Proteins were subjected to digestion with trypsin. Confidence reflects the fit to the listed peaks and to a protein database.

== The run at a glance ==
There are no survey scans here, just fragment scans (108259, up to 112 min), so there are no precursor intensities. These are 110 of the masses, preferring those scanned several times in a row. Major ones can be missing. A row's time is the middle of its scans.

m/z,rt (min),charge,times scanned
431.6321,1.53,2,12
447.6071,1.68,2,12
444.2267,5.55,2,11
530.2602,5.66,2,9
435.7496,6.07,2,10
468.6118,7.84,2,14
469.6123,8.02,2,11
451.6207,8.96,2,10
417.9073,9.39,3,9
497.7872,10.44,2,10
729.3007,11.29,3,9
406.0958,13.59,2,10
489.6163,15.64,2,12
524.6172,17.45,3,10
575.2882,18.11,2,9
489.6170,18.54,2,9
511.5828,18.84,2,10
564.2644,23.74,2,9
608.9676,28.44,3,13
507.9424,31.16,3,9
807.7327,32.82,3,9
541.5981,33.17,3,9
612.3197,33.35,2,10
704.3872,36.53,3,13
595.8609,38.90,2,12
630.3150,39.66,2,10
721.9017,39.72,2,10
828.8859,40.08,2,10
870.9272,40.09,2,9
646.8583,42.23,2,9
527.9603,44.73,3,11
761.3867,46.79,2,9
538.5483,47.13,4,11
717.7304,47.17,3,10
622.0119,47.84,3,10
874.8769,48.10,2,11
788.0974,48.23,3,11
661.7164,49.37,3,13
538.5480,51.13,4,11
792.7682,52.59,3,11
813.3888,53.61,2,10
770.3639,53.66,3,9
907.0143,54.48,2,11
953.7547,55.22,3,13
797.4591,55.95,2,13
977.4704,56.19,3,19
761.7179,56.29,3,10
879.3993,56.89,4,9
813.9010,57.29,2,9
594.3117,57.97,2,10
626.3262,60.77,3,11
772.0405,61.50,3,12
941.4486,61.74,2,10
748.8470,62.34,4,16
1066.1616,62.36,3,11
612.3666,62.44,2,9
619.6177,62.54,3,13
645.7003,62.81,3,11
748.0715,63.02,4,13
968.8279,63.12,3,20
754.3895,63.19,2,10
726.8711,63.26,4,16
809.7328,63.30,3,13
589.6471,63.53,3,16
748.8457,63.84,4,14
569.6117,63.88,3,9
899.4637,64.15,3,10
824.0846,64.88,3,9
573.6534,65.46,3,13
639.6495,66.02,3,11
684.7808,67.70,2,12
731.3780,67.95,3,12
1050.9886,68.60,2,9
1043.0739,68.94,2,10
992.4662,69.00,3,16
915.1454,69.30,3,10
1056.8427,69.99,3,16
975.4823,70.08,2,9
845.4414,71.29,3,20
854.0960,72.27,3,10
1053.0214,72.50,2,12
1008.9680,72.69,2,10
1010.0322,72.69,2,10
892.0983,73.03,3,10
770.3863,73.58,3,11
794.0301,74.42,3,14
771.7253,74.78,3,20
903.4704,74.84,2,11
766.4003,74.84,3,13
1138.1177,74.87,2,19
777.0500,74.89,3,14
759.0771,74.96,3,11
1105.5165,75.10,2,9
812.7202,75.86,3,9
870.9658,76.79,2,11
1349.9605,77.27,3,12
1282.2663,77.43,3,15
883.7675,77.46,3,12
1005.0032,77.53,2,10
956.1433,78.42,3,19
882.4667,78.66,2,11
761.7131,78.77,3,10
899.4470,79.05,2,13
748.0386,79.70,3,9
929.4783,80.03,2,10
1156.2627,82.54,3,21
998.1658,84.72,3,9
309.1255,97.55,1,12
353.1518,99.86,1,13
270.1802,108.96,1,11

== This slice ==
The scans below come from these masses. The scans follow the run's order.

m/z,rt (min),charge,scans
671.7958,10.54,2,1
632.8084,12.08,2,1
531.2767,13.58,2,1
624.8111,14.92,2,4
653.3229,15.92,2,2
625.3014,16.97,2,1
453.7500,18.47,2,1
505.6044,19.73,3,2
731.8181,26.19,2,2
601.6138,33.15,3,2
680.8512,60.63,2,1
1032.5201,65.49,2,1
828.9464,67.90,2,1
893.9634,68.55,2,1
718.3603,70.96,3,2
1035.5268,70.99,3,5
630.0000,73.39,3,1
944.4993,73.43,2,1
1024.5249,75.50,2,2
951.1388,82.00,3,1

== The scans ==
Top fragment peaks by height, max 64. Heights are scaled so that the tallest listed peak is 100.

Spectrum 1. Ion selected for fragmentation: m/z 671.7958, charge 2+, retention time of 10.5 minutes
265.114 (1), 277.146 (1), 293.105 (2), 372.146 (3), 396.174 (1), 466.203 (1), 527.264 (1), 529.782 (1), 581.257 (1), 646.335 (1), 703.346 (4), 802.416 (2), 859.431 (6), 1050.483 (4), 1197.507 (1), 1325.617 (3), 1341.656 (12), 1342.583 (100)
Potential peptides:
- YEISDRDGMEK (60%)
Ions assigned: y9 1050.483 | y10-H2O^2+ 581.257 | a2 265.114

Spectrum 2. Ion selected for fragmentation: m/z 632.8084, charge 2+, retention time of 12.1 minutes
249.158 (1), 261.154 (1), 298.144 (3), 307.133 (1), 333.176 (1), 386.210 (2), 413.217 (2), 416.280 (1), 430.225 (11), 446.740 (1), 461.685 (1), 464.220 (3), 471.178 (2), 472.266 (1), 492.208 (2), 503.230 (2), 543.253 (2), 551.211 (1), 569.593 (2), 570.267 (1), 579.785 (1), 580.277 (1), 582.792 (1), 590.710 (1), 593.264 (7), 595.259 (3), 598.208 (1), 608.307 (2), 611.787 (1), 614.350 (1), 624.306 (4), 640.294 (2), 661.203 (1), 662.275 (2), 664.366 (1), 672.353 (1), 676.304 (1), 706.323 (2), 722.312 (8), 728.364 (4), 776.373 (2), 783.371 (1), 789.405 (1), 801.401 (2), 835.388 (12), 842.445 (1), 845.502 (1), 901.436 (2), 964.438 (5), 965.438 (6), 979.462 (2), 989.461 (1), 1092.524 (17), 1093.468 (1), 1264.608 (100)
Potential peptides:
- TAKELEEMTGR (99%)
Ions assigned: y4 464.220 | y5 593.264 | y6 722.312 | y7 835.388 | y8 964.438 | y9 1092.524 | b4 430.225 | b6 672.353 | b7 801.401 | b7-H2O 783.371 | precursor-NH3^2+ 624.306 | precursor 1264.608 | y8 isotope 965.438

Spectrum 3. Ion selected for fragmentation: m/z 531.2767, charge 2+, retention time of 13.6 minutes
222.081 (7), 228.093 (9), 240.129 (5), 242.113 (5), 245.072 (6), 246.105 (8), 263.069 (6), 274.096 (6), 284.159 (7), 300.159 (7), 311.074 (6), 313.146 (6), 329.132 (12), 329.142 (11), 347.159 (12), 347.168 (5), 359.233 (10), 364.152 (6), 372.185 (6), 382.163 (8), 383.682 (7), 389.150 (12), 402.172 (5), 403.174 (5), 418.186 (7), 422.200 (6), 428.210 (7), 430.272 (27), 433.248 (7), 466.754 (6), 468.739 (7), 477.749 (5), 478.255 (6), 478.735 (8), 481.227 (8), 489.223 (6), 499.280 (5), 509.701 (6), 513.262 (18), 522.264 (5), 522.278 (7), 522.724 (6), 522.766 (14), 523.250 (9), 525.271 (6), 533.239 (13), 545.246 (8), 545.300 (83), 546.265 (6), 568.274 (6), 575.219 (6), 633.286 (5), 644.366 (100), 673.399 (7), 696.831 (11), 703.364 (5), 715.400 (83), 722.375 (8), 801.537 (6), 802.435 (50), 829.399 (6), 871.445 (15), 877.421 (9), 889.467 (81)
Potential peptides:
- ATSSAVDAIAR (99%)
Ions assigned: y3 359.233 | y4 430.272 | y5 545.300 | y6 644.366 | y7 715.400 | y8 802.435 | y9 889.467 | b5 418.186 | y9-H2O 871.445 | b3-H2O 242.113 | b4-H2O 329.142 | precursor-H2O^2+ 522.278 | precursor-NH3^2+ 522.766 | int. SSA 246.105

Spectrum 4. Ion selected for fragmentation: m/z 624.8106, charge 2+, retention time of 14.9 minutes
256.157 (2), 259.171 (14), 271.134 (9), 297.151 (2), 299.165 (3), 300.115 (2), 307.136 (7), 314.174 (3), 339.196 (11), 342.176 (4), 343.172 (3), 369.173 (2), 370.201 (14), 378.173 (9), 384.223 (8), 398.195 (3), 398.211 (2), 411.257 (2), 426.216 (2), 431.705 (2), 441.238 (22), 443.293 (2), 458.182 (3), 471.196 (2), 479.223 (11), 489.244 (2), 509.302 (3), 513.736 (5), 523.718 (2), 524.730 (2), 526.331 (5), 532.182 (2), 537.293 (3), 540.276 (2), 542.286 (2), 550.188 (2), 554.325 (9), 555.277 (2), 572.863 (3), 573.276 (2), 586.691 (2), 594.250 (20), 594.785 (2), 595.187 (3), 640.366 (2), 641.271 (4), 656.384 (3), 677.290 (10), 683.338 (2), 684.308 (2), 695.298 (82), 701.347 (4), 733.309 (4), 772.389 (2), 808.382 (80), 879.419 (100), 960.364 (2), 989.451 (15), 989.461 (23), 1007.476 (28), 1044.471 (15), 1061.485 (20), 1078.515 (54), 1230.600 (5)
Potential peptides:
- AVAQAITDTAC(+57.02)K (99%)
Ions assigned: y2 307.136 | y3 378.173 | y4 479.223 | y5 594.250 | y6 695.298 | y7 808.382 | y8 879.419 | y9 1007.476 | y10 1078.515 | b4 370.201 | b5 441.238 | b6 554.325 | y6-H2O 677.290 | y8-NH3^2+ 431.705 | y9-H2O 989.461 | y10-NH3 1061.485 | b6-NH3 537.293 | a6 526.331 | int. AQAI 384.223

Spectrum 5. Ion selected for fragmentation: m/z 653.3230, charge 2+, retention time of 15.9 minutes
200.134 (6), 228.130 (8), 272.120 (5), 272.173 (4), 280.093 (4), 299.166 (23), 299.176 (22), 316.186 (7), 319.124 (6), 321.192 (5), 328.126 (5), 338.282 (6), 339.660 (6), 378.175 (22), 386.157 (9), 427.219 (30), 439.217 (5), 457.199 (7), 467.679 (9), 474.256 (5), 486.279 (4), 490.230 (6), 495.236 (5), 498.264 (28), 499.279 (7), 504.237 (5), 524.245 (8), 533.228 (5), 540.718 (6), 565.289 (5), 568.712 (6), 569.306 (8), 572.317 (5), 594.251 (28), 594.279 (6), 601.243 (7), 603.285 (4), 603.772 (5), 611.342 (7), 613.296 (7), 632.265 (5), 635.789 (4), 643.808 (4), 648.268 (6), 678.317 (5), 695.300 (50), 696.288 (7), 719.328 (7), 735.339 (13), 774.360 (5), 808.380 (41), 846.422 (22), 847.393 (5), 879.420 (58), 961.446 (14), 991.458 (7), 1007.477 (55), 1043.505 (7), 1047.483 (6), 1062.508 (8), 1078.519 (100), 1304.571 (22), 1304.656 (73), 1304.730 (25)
Compared with scan 4, the neutral mass is about 57.02 Da heavier. Recurring here: that scan's y3, y5, y6, y7, y8, y9 and y10. Moved by the same mass: scan 4's b4 to 427.219, b5 to 498.264, b6 to 611.342.
Potential peptides:
- (+57.02)-AVAQAITDTAC(+57.02)K (70%)
Ions assigned: y3 378.175 | y5 594.251 | y6 695.300 | y7 808.380 | y8 879.420 | y9 1007.477 | y9^2+ 504.237 | y10 1078.519 | b2 228.130 | b3 299.176 | b4 427.219 | b5 498.264 | b6 611.342 | y9-H2O^2+ 495.236 | a2 200.134

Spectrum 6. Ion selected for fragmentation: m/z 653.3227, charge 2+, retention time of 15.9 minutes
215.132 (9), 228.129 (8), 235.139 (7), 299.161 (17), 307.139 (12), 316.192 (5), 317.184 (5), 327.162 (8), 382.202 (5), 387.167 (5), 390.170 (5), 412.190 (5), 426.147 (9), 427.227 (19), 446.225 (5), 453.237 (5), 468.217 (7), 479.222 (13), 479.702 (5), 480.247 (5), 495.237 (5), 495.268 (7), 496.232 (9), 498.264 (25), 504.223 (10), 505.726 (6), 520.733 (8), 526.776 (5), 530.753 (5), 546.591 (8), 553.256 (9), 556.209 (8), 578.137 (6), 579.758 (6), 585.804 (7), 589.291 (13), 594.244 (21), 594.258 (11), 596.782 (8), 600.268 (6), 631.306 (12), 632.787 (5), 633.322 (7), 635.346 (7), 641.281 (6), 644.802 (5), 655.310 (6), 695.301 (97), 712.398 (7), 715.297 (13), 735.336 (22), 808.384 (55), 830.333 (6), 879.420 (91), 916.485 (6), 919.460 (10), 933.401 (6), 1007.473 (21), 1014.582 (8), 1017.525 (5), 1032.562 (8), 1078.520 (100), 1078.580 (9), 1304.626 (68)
Against scan 4, this peptide measures about 57.02 Da heavier. Shared peaks include scan 4's y2, y4, y5, y6, y7, y8, y9 and y10. Moved by the same mass: scan 4's b4 to 427.227, b5 to 498.264.
Potential peptides:
- (+57.02)-AVAQAITDTAC(+57.02)K (80%)
Ions assigned: y2 307.139 | y4 479.222 | y5 594.258 | y6 695.301 | y7 808.384 | y8 879.420 | y9 1007.473 | y10 1078.520 | y11^2+ 589.291 | b2 228.129 | b4 427.227 | b5 498.264 | b7 712.398 | y9-H2O^2+ 495.237 | y10-H2O^2+ 530.753 | b5-H2O 480.247 | precursor-NH3^2+ 644.802

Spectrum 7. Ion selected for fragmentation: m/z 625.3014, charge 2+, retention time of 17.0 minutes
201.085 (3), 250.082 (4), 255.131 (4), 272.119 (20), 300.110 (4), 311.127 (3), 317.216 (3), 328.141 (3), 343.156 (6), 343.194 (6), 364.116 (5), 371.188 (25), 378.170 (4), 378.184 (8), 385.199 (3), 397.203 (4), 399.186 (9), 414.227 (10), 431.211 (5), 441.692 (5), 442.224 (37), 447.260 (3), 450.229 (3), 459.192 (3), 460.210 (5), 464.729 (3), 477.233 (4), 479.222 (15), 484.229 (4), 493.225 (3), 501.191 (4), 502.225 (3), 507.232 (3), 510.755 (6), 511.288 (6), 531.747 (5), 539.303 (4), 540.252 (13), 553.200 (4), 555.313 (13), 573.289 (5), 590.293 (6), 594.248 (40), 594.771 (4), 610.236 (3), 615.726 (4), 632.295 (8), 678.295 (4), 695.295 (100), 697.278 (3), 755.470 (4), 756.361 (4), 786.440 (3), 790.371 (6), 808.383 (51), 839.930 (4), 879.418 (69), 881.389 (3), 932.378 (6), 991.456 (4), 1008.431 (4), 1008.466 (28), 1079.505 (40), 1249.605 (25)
Compared with scan 4, the neutral mass is about 0.98 Da heavier. Recurring here: scan 4's y4, y5, y6, y7 and y8. Moved by the same mass: that scan's b4 to 371.188, b5 to 442.224, b6 to 555.313, y9 to 1008.466, y10 to 1079.505.
Potential peptides:
- AVAQ(+0.98)AITDTAC(+57.02)K (99%)
Ions assigned: y3 378.184 | y4 479.222 | y5 594.248 | y6 695.295 | y7 808.383 | y8 879.418 | y9 1008.466 | y10 1079.505 | y10^2+ 540.252 | b4 371.188 | b5 442.224 | b6 555.313 | y7-H2O 790.371 | y8-H2O^2+ 431.211 | y9-NH3 991.456 | y10-NH3^2+ 531.747 | a4 343.194 | precursor 1249.605 | int. AQ(+0.98) 201.085

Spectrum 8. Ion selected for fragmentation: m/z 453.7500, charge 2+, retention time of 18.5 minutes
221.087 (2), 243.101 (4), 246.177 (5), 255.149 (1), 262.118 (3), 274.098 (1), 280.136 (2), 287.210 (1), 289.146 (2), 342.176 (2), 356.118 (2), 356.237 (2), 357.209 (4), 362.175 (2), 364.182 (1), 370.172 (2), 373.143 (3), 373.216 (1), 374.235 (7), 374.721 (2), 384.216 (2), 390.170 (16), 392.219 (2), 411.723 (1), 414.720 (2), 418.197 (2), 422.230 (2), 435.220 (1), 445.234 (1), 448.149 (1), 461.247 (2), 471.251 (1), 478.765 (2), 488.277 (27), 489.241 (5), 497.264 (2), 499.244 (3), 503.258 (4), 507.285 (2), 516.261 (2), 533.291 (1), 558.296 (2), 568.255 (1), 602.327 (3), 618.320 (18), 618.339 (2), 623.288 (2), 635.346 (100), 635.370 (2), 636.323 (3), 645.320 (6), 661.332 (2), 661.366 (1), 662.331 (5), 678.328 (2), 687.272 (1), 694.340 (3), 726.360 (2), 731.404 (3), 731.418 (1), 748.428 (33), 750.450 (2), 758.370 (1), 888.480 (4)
Potential peptides:
- GTIFNQVK (99%)
Ions assigned: y2 246.177 | y3 374.235 | y4 488.277 | y5 635.346 | y6 748.428 | y6^2+ 374.721 | b6 661.332 | y3-NH3 357.209 | y4-NH3 471.251 | y5-NH3 618.320 | y6-NH3 731.404 | precursor-NH3^2+ 445.234 | int. FN 262.118 | int. NQV 342.176 | int. FNQV 489.241 | int. IFNQ 503.258

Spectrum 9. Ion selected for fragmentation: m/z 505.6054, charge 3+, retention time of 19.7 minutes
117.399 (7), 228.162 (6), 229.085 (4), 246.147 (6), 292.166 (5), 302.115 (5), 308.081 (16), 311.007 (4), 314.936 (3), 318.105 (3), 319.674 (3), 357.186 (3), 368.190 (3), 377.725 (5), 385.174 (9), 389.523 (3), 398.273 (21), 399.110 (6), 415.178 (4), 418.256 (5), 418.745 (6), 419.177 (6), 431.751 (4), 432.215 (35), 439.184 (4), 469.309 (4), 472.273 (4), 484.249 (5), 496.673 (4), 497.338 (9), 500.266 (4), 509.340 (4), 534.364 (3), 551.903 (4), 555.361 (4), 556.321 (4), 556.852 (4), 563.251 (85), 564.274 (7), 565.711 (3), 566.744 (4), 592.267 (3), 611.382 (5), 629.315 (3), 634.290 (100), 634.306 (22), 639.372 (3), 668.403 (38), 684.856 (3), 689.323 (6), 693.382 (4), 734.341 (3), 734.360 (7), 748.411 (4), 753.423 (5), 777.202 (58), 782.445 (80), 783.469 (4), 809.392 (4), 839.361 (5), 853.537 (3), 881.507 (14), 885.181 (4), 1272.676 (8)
Potential peptides:
- KVAVVGGGNVAMDAAR (99%)
Ions assigned: y4 432.215 | y5 563.251 | y6 634.290 | b4 398.273 | b5 497.338 | b7 611.382 | b8 668.403 | b9 782.445 | b10 881.507 | y15-H2O^2+ 684.856 | int. AMD 318.105

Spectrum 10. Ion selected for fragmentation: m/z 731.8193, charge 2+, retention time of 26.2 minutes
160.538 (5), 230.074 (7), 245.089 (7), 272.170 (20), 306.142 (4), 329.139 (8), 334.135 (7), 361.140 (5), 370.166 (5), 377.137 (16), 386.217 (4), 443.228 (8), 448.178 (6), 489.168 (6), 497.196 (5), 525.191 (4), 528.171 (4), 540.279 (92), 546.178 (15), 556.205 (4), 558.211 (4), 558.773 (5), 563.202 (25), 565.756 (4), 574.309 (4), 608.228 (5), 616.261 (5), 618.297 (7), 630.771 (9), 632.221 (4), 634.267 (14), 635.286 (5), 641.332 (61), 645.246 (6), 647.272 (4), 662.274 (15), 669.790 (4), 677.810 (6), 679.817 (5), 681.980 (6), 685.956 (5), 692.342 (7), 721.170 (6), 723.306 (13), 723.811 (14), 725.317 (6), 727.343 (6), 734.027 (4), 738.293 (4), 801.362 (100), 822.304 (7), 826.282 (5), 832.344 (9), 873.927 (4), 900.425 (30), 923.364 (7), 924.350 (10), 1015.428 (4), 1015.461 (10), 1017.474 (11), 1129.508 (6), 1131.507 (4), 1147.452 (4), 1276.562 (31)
Potential peptides:
- DAFNDVC(+57.02)TPGNPR (99%)
Ions assigned: y2 272.170 | y3 386.217 | y4 443.228 | y5 540.279 | y6 641.332 | y7 801.362 | y8 900.425 | y9 1015.461 | y10 1129.508 | y11 1276.562 | b3 334.135 | b4 448.178 | b5 563.202 | b6 662.274 | b7 822.304 | b8 923.364 | b5-NH3 546.178 | b6-NH3 645.246 | a3 306.142 | precursor-NH3^2+ 723.306 | int. ND 230.074 | precursor-NH3^2+ isotope 723.811

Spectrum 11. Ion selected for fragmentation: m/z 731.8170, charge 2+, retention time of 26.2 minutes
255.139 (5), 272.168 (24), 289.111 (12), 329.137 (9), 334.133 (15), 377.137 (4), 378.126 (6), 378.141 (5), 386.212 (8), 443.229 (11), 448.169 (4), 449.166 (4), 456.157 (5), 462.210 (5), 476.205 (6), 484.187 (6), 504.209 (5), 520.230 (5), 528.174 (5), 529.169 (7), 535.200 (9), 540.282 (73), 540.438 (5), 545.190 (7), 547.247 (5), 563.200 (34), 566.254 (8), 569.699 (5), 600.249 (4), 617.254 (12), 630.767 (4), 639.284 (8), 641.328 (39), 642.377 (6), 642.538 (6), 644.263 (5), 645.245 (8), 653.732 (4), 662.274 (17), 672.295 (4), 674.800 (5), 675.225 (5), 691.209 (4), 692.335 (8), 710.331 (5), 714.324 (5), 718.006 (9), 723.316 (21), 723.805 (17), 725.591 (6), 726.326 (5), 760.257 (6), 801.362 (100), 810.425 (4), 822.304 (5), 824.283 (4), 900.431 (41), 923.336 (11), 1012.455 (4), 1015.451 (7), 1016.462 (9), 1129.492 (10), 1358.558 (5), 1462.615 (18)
The same precursor as scan 10 and at about the same time. Recurring here: that scan's y3, y4, y5, y6, y7, y8, y9 and y10.
Potential peptides:
- DAFNDVC(+57.02)TPGNPR (99%)
Ions assigned: y2 272.168 | y3 386.212 | y4 443.229 | y5 540.282 | y6 641.328 | y7 801.362 | y8 900.431 | y9 1015.451 | y10 1129.492 | b3 334.133 | b4 448.169 | b5 563.200 | b6 662.274 | b7 822.304 | b8 923.336 | y2-NH3 255.139 | b5-H2O 545.190 | b6-H2O 644.263 | b6-NH3 645.245 | precursor-NH3^2+ 723.316 | precursor 1462.615 | int. FNDV 476.205

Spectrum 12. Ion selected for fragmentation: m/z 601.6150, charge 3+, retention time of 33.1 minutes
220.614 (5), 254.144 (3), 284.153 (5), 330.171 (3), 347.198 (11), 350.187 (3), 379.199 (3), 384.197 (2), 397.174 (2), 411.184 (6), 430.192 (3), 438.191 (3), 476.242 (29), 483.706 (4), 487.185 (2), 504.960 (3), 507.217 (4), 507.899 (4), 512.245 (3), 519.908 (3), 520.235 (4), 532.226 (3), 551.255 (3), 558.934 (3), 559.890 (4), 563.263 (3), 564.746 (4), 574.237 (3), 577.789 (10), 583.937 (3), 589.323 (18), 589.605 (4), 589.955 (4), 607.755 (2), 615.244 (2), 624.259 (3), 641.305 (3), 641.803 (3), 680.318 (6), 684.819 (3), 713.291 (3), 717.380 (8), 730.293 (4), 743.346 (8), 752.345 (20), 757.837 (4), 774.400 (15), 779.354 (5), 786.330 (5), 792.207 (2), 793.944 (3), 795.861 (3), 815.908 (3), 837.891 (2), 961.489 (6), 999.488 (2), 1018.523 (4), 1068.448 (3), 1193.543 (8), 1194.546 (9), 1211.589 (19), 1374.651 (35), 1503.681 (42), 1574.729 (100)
Potential peptides:
- EVAEYGHGWGQLEATR (99%)
Ions assigned: y3 347.198 | y4 476.242 | y5 589.323 | y6 717.380 | y7 774.400 | y10^2+ 577.789 | y11 1211.589 | y12 1374.651 | y13 1503.681 | y13^2+ 752.345 | y14 1574.729 | b7 786.330 | b11^2+ 607.755 | y3-NH3 330.171 | y6-H2O^2+ 350.187 | y7-NH3^2+ 379.199 | y9-H2O 999.488 | y11-NH3 1194.546 | y13-H2O^2+ 743.346 | y14-NH3^2+ 779.354 | b4-H2O 411.184 | b5-H2O 574.237 | b10-H2O 1068.448 | int. EYGH 487.185

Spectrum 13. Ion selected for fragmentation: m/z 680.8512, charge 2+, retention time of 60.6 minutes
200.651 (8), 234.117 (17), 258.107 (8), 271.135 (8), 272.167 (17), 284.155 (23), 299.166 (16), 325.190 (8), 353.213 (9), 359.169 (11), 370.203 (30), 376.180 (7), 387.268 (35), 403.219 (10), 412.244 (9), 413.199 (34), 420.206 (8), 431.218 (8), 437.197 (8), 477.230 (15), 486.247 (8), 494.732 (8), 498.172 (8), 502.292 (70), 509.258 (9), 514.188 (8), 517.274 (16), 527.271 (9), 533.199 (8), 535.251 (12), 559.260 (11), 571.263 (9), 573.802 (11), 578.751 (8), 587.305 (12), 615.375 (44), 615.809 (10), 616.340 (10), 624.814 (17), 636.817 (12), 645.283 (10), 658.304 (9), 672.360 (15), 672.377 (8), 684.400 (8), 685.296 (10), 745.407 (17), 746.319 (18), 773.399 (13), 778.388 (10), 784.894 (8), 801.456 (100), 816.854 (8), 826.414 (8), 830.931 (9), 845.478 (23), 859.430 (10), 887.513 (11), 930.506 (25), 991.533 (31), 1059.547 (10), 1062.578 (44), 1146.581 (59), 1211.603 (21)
Potential peptides:
- ITSEEWIDIVR (99%)
Ions assigned: y3 387.268 | y4 502.292 | y5 615.375 | y6 801.456 | y7 930.506 | y8 1059.547 | y9 1146.581 | y9^2+ 573.802 | b4 431.218 | b7 859.430 | y10-NH3^2+ 615.809 | b4-H2O 413.199 | a4 403.219

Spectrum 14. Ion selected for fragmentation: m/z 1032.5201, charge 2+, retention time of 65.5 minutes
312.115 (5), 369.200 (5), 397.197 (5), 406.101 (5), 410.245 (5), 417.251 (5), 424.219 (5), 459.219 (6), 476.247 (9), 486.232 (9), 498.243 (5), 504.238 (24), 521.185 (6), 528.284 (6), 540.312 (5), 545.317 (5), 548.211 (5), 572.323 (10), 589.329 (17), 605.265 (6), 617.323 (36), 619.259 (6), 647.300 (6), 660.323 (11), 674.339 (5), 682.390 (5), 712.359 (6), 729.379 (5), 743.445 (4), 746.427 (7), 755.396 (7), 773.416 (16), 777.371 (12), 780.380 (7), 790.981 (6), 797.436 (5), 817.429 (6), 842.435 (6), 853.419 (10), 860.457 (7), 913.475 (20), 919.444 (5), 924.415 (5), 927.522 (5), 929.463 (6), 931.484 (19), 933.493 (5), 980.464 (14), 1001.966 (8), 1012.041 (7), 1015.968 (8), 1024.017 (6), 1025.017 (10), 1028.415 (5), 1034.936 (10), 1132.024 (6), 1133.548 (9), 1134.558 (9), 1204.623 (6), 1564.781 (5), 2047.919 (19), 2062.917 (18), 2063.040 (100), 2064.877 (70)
Potential peptides:
- GADIFIGVSAPGTLTQDM(+15.99)VR (90%)
Ions assigned: y10 1133.548 | y11 1204.623 | b5 504.238 | b6 617.323 | b7 674.339 | b8 773.416 | b9 860.457 | b10 931.484 | b5-H2O 486.232 | b8-H2O 755.396 | b9-H2O 842.435 | b10-H2O 913.475 | a5 476.247 | a6 589.329 | precursor-NH3^2+ 1024.017 | y10 isotope 1134.558

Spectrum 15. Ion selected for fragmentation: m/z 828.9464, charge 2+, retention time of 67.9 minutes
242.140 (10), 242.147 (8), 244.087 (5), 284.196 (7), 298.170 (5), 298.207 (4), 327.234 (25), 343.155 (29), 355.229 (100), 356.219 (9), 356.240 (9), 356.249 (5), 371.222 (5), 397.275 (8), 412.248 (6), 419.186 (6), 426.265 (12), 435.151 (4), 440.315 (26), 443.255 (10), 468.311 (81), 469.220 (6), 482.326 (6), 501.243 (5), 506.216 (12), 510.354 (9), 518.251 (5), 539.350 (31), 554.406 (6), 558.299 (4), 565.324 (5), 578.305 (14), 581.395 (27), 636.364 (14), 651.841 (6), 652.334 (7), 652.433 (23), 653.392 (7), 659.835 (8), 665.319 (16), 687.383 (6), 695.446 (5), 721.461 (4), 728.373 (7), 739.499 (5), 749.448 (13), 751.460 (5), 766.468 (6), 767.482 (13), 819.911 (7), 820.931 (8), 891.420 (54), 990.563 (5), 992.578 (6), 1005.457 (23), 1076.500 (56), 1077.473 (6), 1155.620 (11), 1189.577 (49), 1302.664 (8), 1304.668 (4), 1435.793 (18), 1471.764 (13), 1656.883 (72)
Potential peptides:
- AIGIIIANPEFEDVR (99%)
Ions assigned: y4 518.251 | y5 665.319 | y7 891.420 | y8 1005.457 | y9 1076.500 | y10 1189.577 | y11 1302.664 | y11^2+ 651.841 | b3 242.147 | b4 355.229 | b5 468.311 | b6 581.395 | b7 652.433 | b8 766.468 | b10 992.578 | y13-NH3^2+ 728.373 | b8-NH3 749.448 | a4 327.234 | precursor 1656.883 | int. IGI 284.196 | int. IGII 397.275

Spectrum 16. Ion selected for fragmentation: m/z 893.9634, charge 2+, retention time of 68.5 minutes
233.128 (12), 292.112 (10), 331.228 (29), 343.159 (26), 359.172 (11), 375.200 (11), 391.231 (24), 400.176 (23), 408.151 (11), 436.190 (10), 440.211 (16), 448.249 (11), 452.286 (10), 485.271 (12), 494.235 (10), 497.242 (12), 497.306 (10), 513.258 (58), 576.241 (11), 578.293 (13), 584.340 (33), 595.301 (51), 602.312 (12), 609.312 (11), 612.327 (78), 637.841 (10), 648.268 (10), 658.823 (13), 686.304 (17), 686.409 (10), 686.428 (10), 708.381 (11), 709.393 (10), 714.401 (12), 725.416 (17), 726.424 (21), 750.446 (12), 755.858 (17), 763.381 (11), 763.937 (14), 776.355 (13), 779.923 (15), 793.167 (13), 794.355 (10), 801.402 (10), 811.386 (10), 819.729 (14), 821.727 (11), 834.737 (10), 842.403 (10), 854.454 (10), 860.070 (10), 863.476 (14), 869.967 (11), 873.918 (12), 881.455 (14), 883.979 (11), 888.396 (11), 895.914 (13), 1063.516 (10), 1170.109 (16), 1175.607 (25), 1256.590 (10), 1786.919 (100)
Potential peptides:
- DNLGLVIEC(+57.02)SGANIALK (99%)
Ions assigned: y3 331.228 | y7 686.428 | y11 1175.607 | y12^2+ 637.841 | b3 343.159 | b4 400.176 | b5 513.258 | b6 612.327 | b7 725.416 | b8 854.454 | b6-NH3 595.301 | b7-NH3 708.381 | a5 485.271 | a6 584.340 | precursor 1786.919

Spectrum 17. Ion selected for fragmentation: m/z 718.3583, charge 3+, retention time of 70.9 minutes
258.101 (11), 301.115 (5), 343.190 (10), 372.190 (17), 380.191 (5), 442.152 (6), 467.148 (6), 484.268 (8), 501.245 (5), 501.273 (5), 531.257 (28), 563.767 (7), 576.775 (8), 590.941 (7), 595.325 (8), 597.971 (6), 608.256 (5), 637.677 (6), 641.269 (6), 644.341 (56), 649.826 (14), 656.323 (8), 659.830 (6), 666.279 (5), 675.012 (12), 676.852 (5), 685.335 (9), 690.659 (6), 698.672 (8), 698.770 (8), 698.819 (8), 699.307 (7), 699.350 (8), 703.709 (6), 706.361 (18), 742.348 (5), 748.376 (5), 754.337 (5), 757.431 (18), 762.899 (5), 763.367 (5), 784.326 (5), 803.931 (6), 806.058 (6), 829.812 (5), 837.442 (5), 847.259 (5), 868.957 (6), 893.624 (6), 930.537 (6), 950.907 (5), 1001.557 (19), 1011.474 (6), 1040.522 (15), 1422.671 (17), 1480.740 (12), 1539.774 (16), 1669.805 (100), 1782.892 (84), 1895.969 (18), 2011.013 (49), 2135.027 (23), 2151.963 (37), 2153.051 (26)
Potential peptides:
- AADILEELHC(+57.02)PFIINQNR (99%)
Ions assigned: y4 531.257 | y5 644.341 | y6 757.431 | y8 1001.557 | y8^2+ 501.273 | y10^2+ 649.826 | y11^2+ 706.361 | y13 1669.805 | y14 1782.892 | y15 1895.969 | y16 2011.013 | b5 484.268 | b7 742.348 | b10^2+ 576.775 | b12^2+ 698.819 | b8-H2O 837.442 | int. ELH 380.191

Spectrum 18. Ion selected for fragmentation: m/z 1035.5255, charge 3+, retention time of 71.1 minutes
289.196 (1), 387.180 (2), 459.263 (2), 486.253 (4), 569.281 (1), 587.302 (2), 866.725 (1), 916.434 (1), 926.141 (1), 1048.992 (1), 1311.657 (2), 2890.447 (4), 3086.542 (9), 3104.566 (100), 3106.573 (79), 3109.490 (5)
Potential peptides:
- TLDGVTNSQVDETGTTKPLLEC(+57.02)ITSGVIR (60%)
Ions assigned: y27 2890.447 | b4 387.180 | b5 486.253 | b6 587.302 | b9 916.434 | precursor 3104.566

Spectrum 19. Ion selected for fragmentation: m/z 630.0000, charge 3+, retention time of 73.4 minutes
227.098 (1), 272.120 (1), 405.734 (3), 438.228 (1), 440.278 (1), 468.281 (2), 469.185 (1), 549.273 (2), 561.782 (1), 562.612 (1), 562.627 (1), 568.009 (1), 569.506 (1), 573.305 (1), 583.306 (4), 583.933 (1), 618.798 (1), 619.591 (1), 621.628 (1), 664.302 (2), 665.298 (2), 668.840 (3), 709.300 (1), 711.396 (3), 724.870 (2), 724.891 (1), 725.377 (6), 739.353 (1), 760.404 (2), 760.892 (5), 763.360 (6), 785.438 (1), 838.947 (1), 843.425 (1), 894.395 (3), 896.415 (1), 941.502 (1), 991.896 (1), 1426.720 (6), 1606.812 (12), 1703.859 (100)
Potential peptides:
- ALPSALVDKVMVDVGDMK (99%)
Ions assigned: y5 549.273 | y6 664.302 | y7 763.360 | y8 894.395 | y11^2+ 618.798 | y13^2+ 724.870 | y14^2+ 760.404 | y15 1606.812 | y16 1703.859 | y16-H2O^2+ 843.425 | b14-NH3^2+ 711.396 | int. DVG 272.120 | int. PSALV 468.281 | int. PSALVD 583.306

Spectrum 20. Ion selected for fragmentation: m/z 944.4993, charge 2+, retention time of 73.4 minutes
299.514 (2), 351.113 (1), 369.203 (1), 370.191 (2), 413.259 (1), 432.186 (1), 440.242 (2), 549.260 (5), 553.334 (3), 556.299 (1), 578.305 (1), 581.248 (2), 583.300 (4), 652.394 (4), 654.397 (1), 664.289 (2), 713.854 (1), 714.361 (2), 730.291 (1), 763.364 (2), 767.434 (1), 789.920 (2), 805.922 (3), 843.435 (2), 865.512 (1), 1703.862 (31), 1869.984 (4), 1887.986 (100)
The same neutral mass as scan 19, at another charge and at about the same time. Shared peaks include that scan's y5, y6, y7 and y16.
Potential peptides:
- ALPSALVDKVMVDVGDMK (99%)
Ions assigned: y5 549.260 | y6 664.289 | y7 763.364 | y16 1703.862 | b5 440.242 | b6 553.334 | b7 652.394 | b8 767.434 | b16^2+ 805.922 | y4-H2O 432.186 | y16-H2O^2+ 843.435 | precursor 1887.986

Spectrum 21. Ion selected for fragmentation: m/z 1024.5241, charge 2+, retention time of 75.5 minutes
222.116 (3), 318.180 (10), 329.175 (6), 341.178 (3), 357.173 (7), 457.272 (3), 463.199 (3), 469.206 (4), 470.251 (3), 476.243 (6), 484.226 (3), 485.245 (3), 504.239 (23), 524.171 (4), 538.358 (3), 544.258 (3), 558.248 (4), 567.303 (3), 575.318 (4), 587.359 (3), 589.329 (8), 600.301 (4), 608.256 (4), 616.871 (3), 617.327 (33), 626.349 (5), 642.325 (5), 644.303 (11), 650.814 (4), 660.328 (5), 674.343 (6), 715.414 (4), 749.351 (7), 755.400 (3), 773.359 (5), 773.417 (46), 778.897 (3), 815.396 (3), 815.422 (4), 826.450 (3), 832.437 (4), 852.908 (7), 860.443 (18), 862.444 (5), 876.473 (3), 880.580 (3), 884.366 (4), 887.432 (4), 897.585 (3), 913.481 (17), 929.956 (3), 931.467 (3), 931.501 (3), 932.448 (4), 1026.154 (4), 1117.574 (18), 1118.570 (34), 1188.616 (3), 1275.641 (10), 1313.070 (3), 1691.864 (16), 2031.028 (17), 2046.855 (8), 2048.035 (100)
Against scan 14, the neutral mass is about 15.99 Da lighter. The peaks in common include scan 14's b5, b6, b7, b8, b9 and b10. Shifted by that mass: that scan's y10 to 1117.574, y11 to 1188.616.
Potential peptides:
- GADIFIGVSAPGTLTQDMVR (90%)
Ions assigned: y6 749.351 | y7 862.444 | y10 1117.574 | y11 1188.616 | y12 1275.641 | y16 1691.864 | b4 357.173 | b5 504.239 | b6 617.327 | b7 674.343 | b8 773.417 | b9 860.443 | b10 931.501 | b8-H2O 755.400 | b10-H2O 913.481 | a6 589.329 | precursor 2048.035 | int. FIG 318.180

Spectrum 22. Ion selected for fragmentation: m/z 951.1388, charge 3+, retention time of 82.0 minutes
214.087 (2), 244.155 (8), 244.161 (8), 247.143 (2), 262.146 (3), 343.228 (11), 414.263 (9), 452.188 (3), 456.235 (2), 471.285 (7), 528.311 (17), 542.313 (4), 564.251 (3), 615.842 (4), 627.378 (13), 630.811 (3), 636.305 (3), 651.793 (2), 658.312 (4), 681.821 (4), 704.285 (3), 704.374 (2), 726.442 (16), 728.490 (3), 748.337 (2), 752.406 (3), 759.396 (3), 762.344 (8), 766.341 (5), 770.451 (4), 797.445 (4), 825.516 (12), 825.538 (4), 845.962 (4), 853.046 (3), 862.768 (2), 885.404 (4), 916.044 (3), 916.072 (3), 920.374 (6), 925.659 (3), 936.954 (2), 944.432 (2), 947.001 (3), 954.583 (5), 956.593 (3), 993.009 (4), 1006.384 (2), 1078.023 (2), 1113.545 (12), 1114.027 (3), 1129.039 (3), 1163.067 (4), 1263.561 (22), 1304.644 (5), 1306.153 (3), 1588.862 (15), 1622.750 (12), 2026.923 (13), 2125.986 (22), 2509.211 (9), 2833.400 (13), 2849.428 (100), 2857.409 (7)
Potential peptides:
- MRFEPSGDLETPYVFEQVVVGGAVPK (99%)
Ions assigned: y2 244.161 | y3 343.228 | y4 414.263 | y5 471.285 | y6 528.311 | y7 627.378 | y8 726.442 | y9 825.516 | y15 1588.862 | b4 564.251 | b6 748.337 | b8 920.374 | b11 1263.561 | b13^2+ 762.344 | b14 1622.750 | b15^2+ 885.404 | b17 2026.923 | b18 2125.986 | b23 2509.211 | b24^2+ 1304.644 | b8-NH3^2+ 452.188 | int. VF 247.143

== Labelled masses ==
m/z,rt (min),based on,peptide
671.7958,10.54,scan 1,YEISDRDGMEK (uncertain)
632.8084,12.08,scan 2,TAKELEEMTGR
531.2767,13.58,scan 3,ATSSAVDAIAR
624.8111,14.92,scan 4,AVAQAITDTAC(+57.02)K
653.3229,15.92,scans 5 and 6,(+57.02)-AVAQAITDTAC(+57.02)K (uncertain)
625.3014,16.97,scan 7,AVAQ(+0.98)AITDTAC(+57.02)K
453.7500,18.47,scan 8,GTIFNQVK
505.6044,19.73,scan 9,KVAVVGGGNVAMDAAR
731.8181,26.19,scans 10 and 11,DAFNDVC(+57.02)TPGNPR
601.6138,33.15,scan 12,EVAEYGHGWGQLEATR
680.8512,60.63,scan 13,ITSEEWIDIVR
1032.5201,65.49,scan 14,GADIFIGVSAPGTLTQDM(+15.99)VR
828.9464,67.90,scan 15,AIGIIIANPEFEDVR
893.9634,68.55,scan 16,DNLGLVIEC(+57.02)SGANIALK
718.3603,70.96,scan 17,AADILEELHC(+57.02)PFIINQNR
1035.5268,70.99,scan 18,TLDGVTNSQVDETGTTKPLLEC(+57.02)ITSGVIR (uncertain)
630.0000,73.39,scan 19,ALPSALVDKVMVDVGDMK
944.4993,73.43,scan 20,ALPSALVDKVMVDVGDMK
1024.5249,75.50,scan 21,GADIFIGVSAPGTLTQDMVR
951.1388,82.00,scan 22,MRFEPSGDLETPYVFEQVVVGGAVPK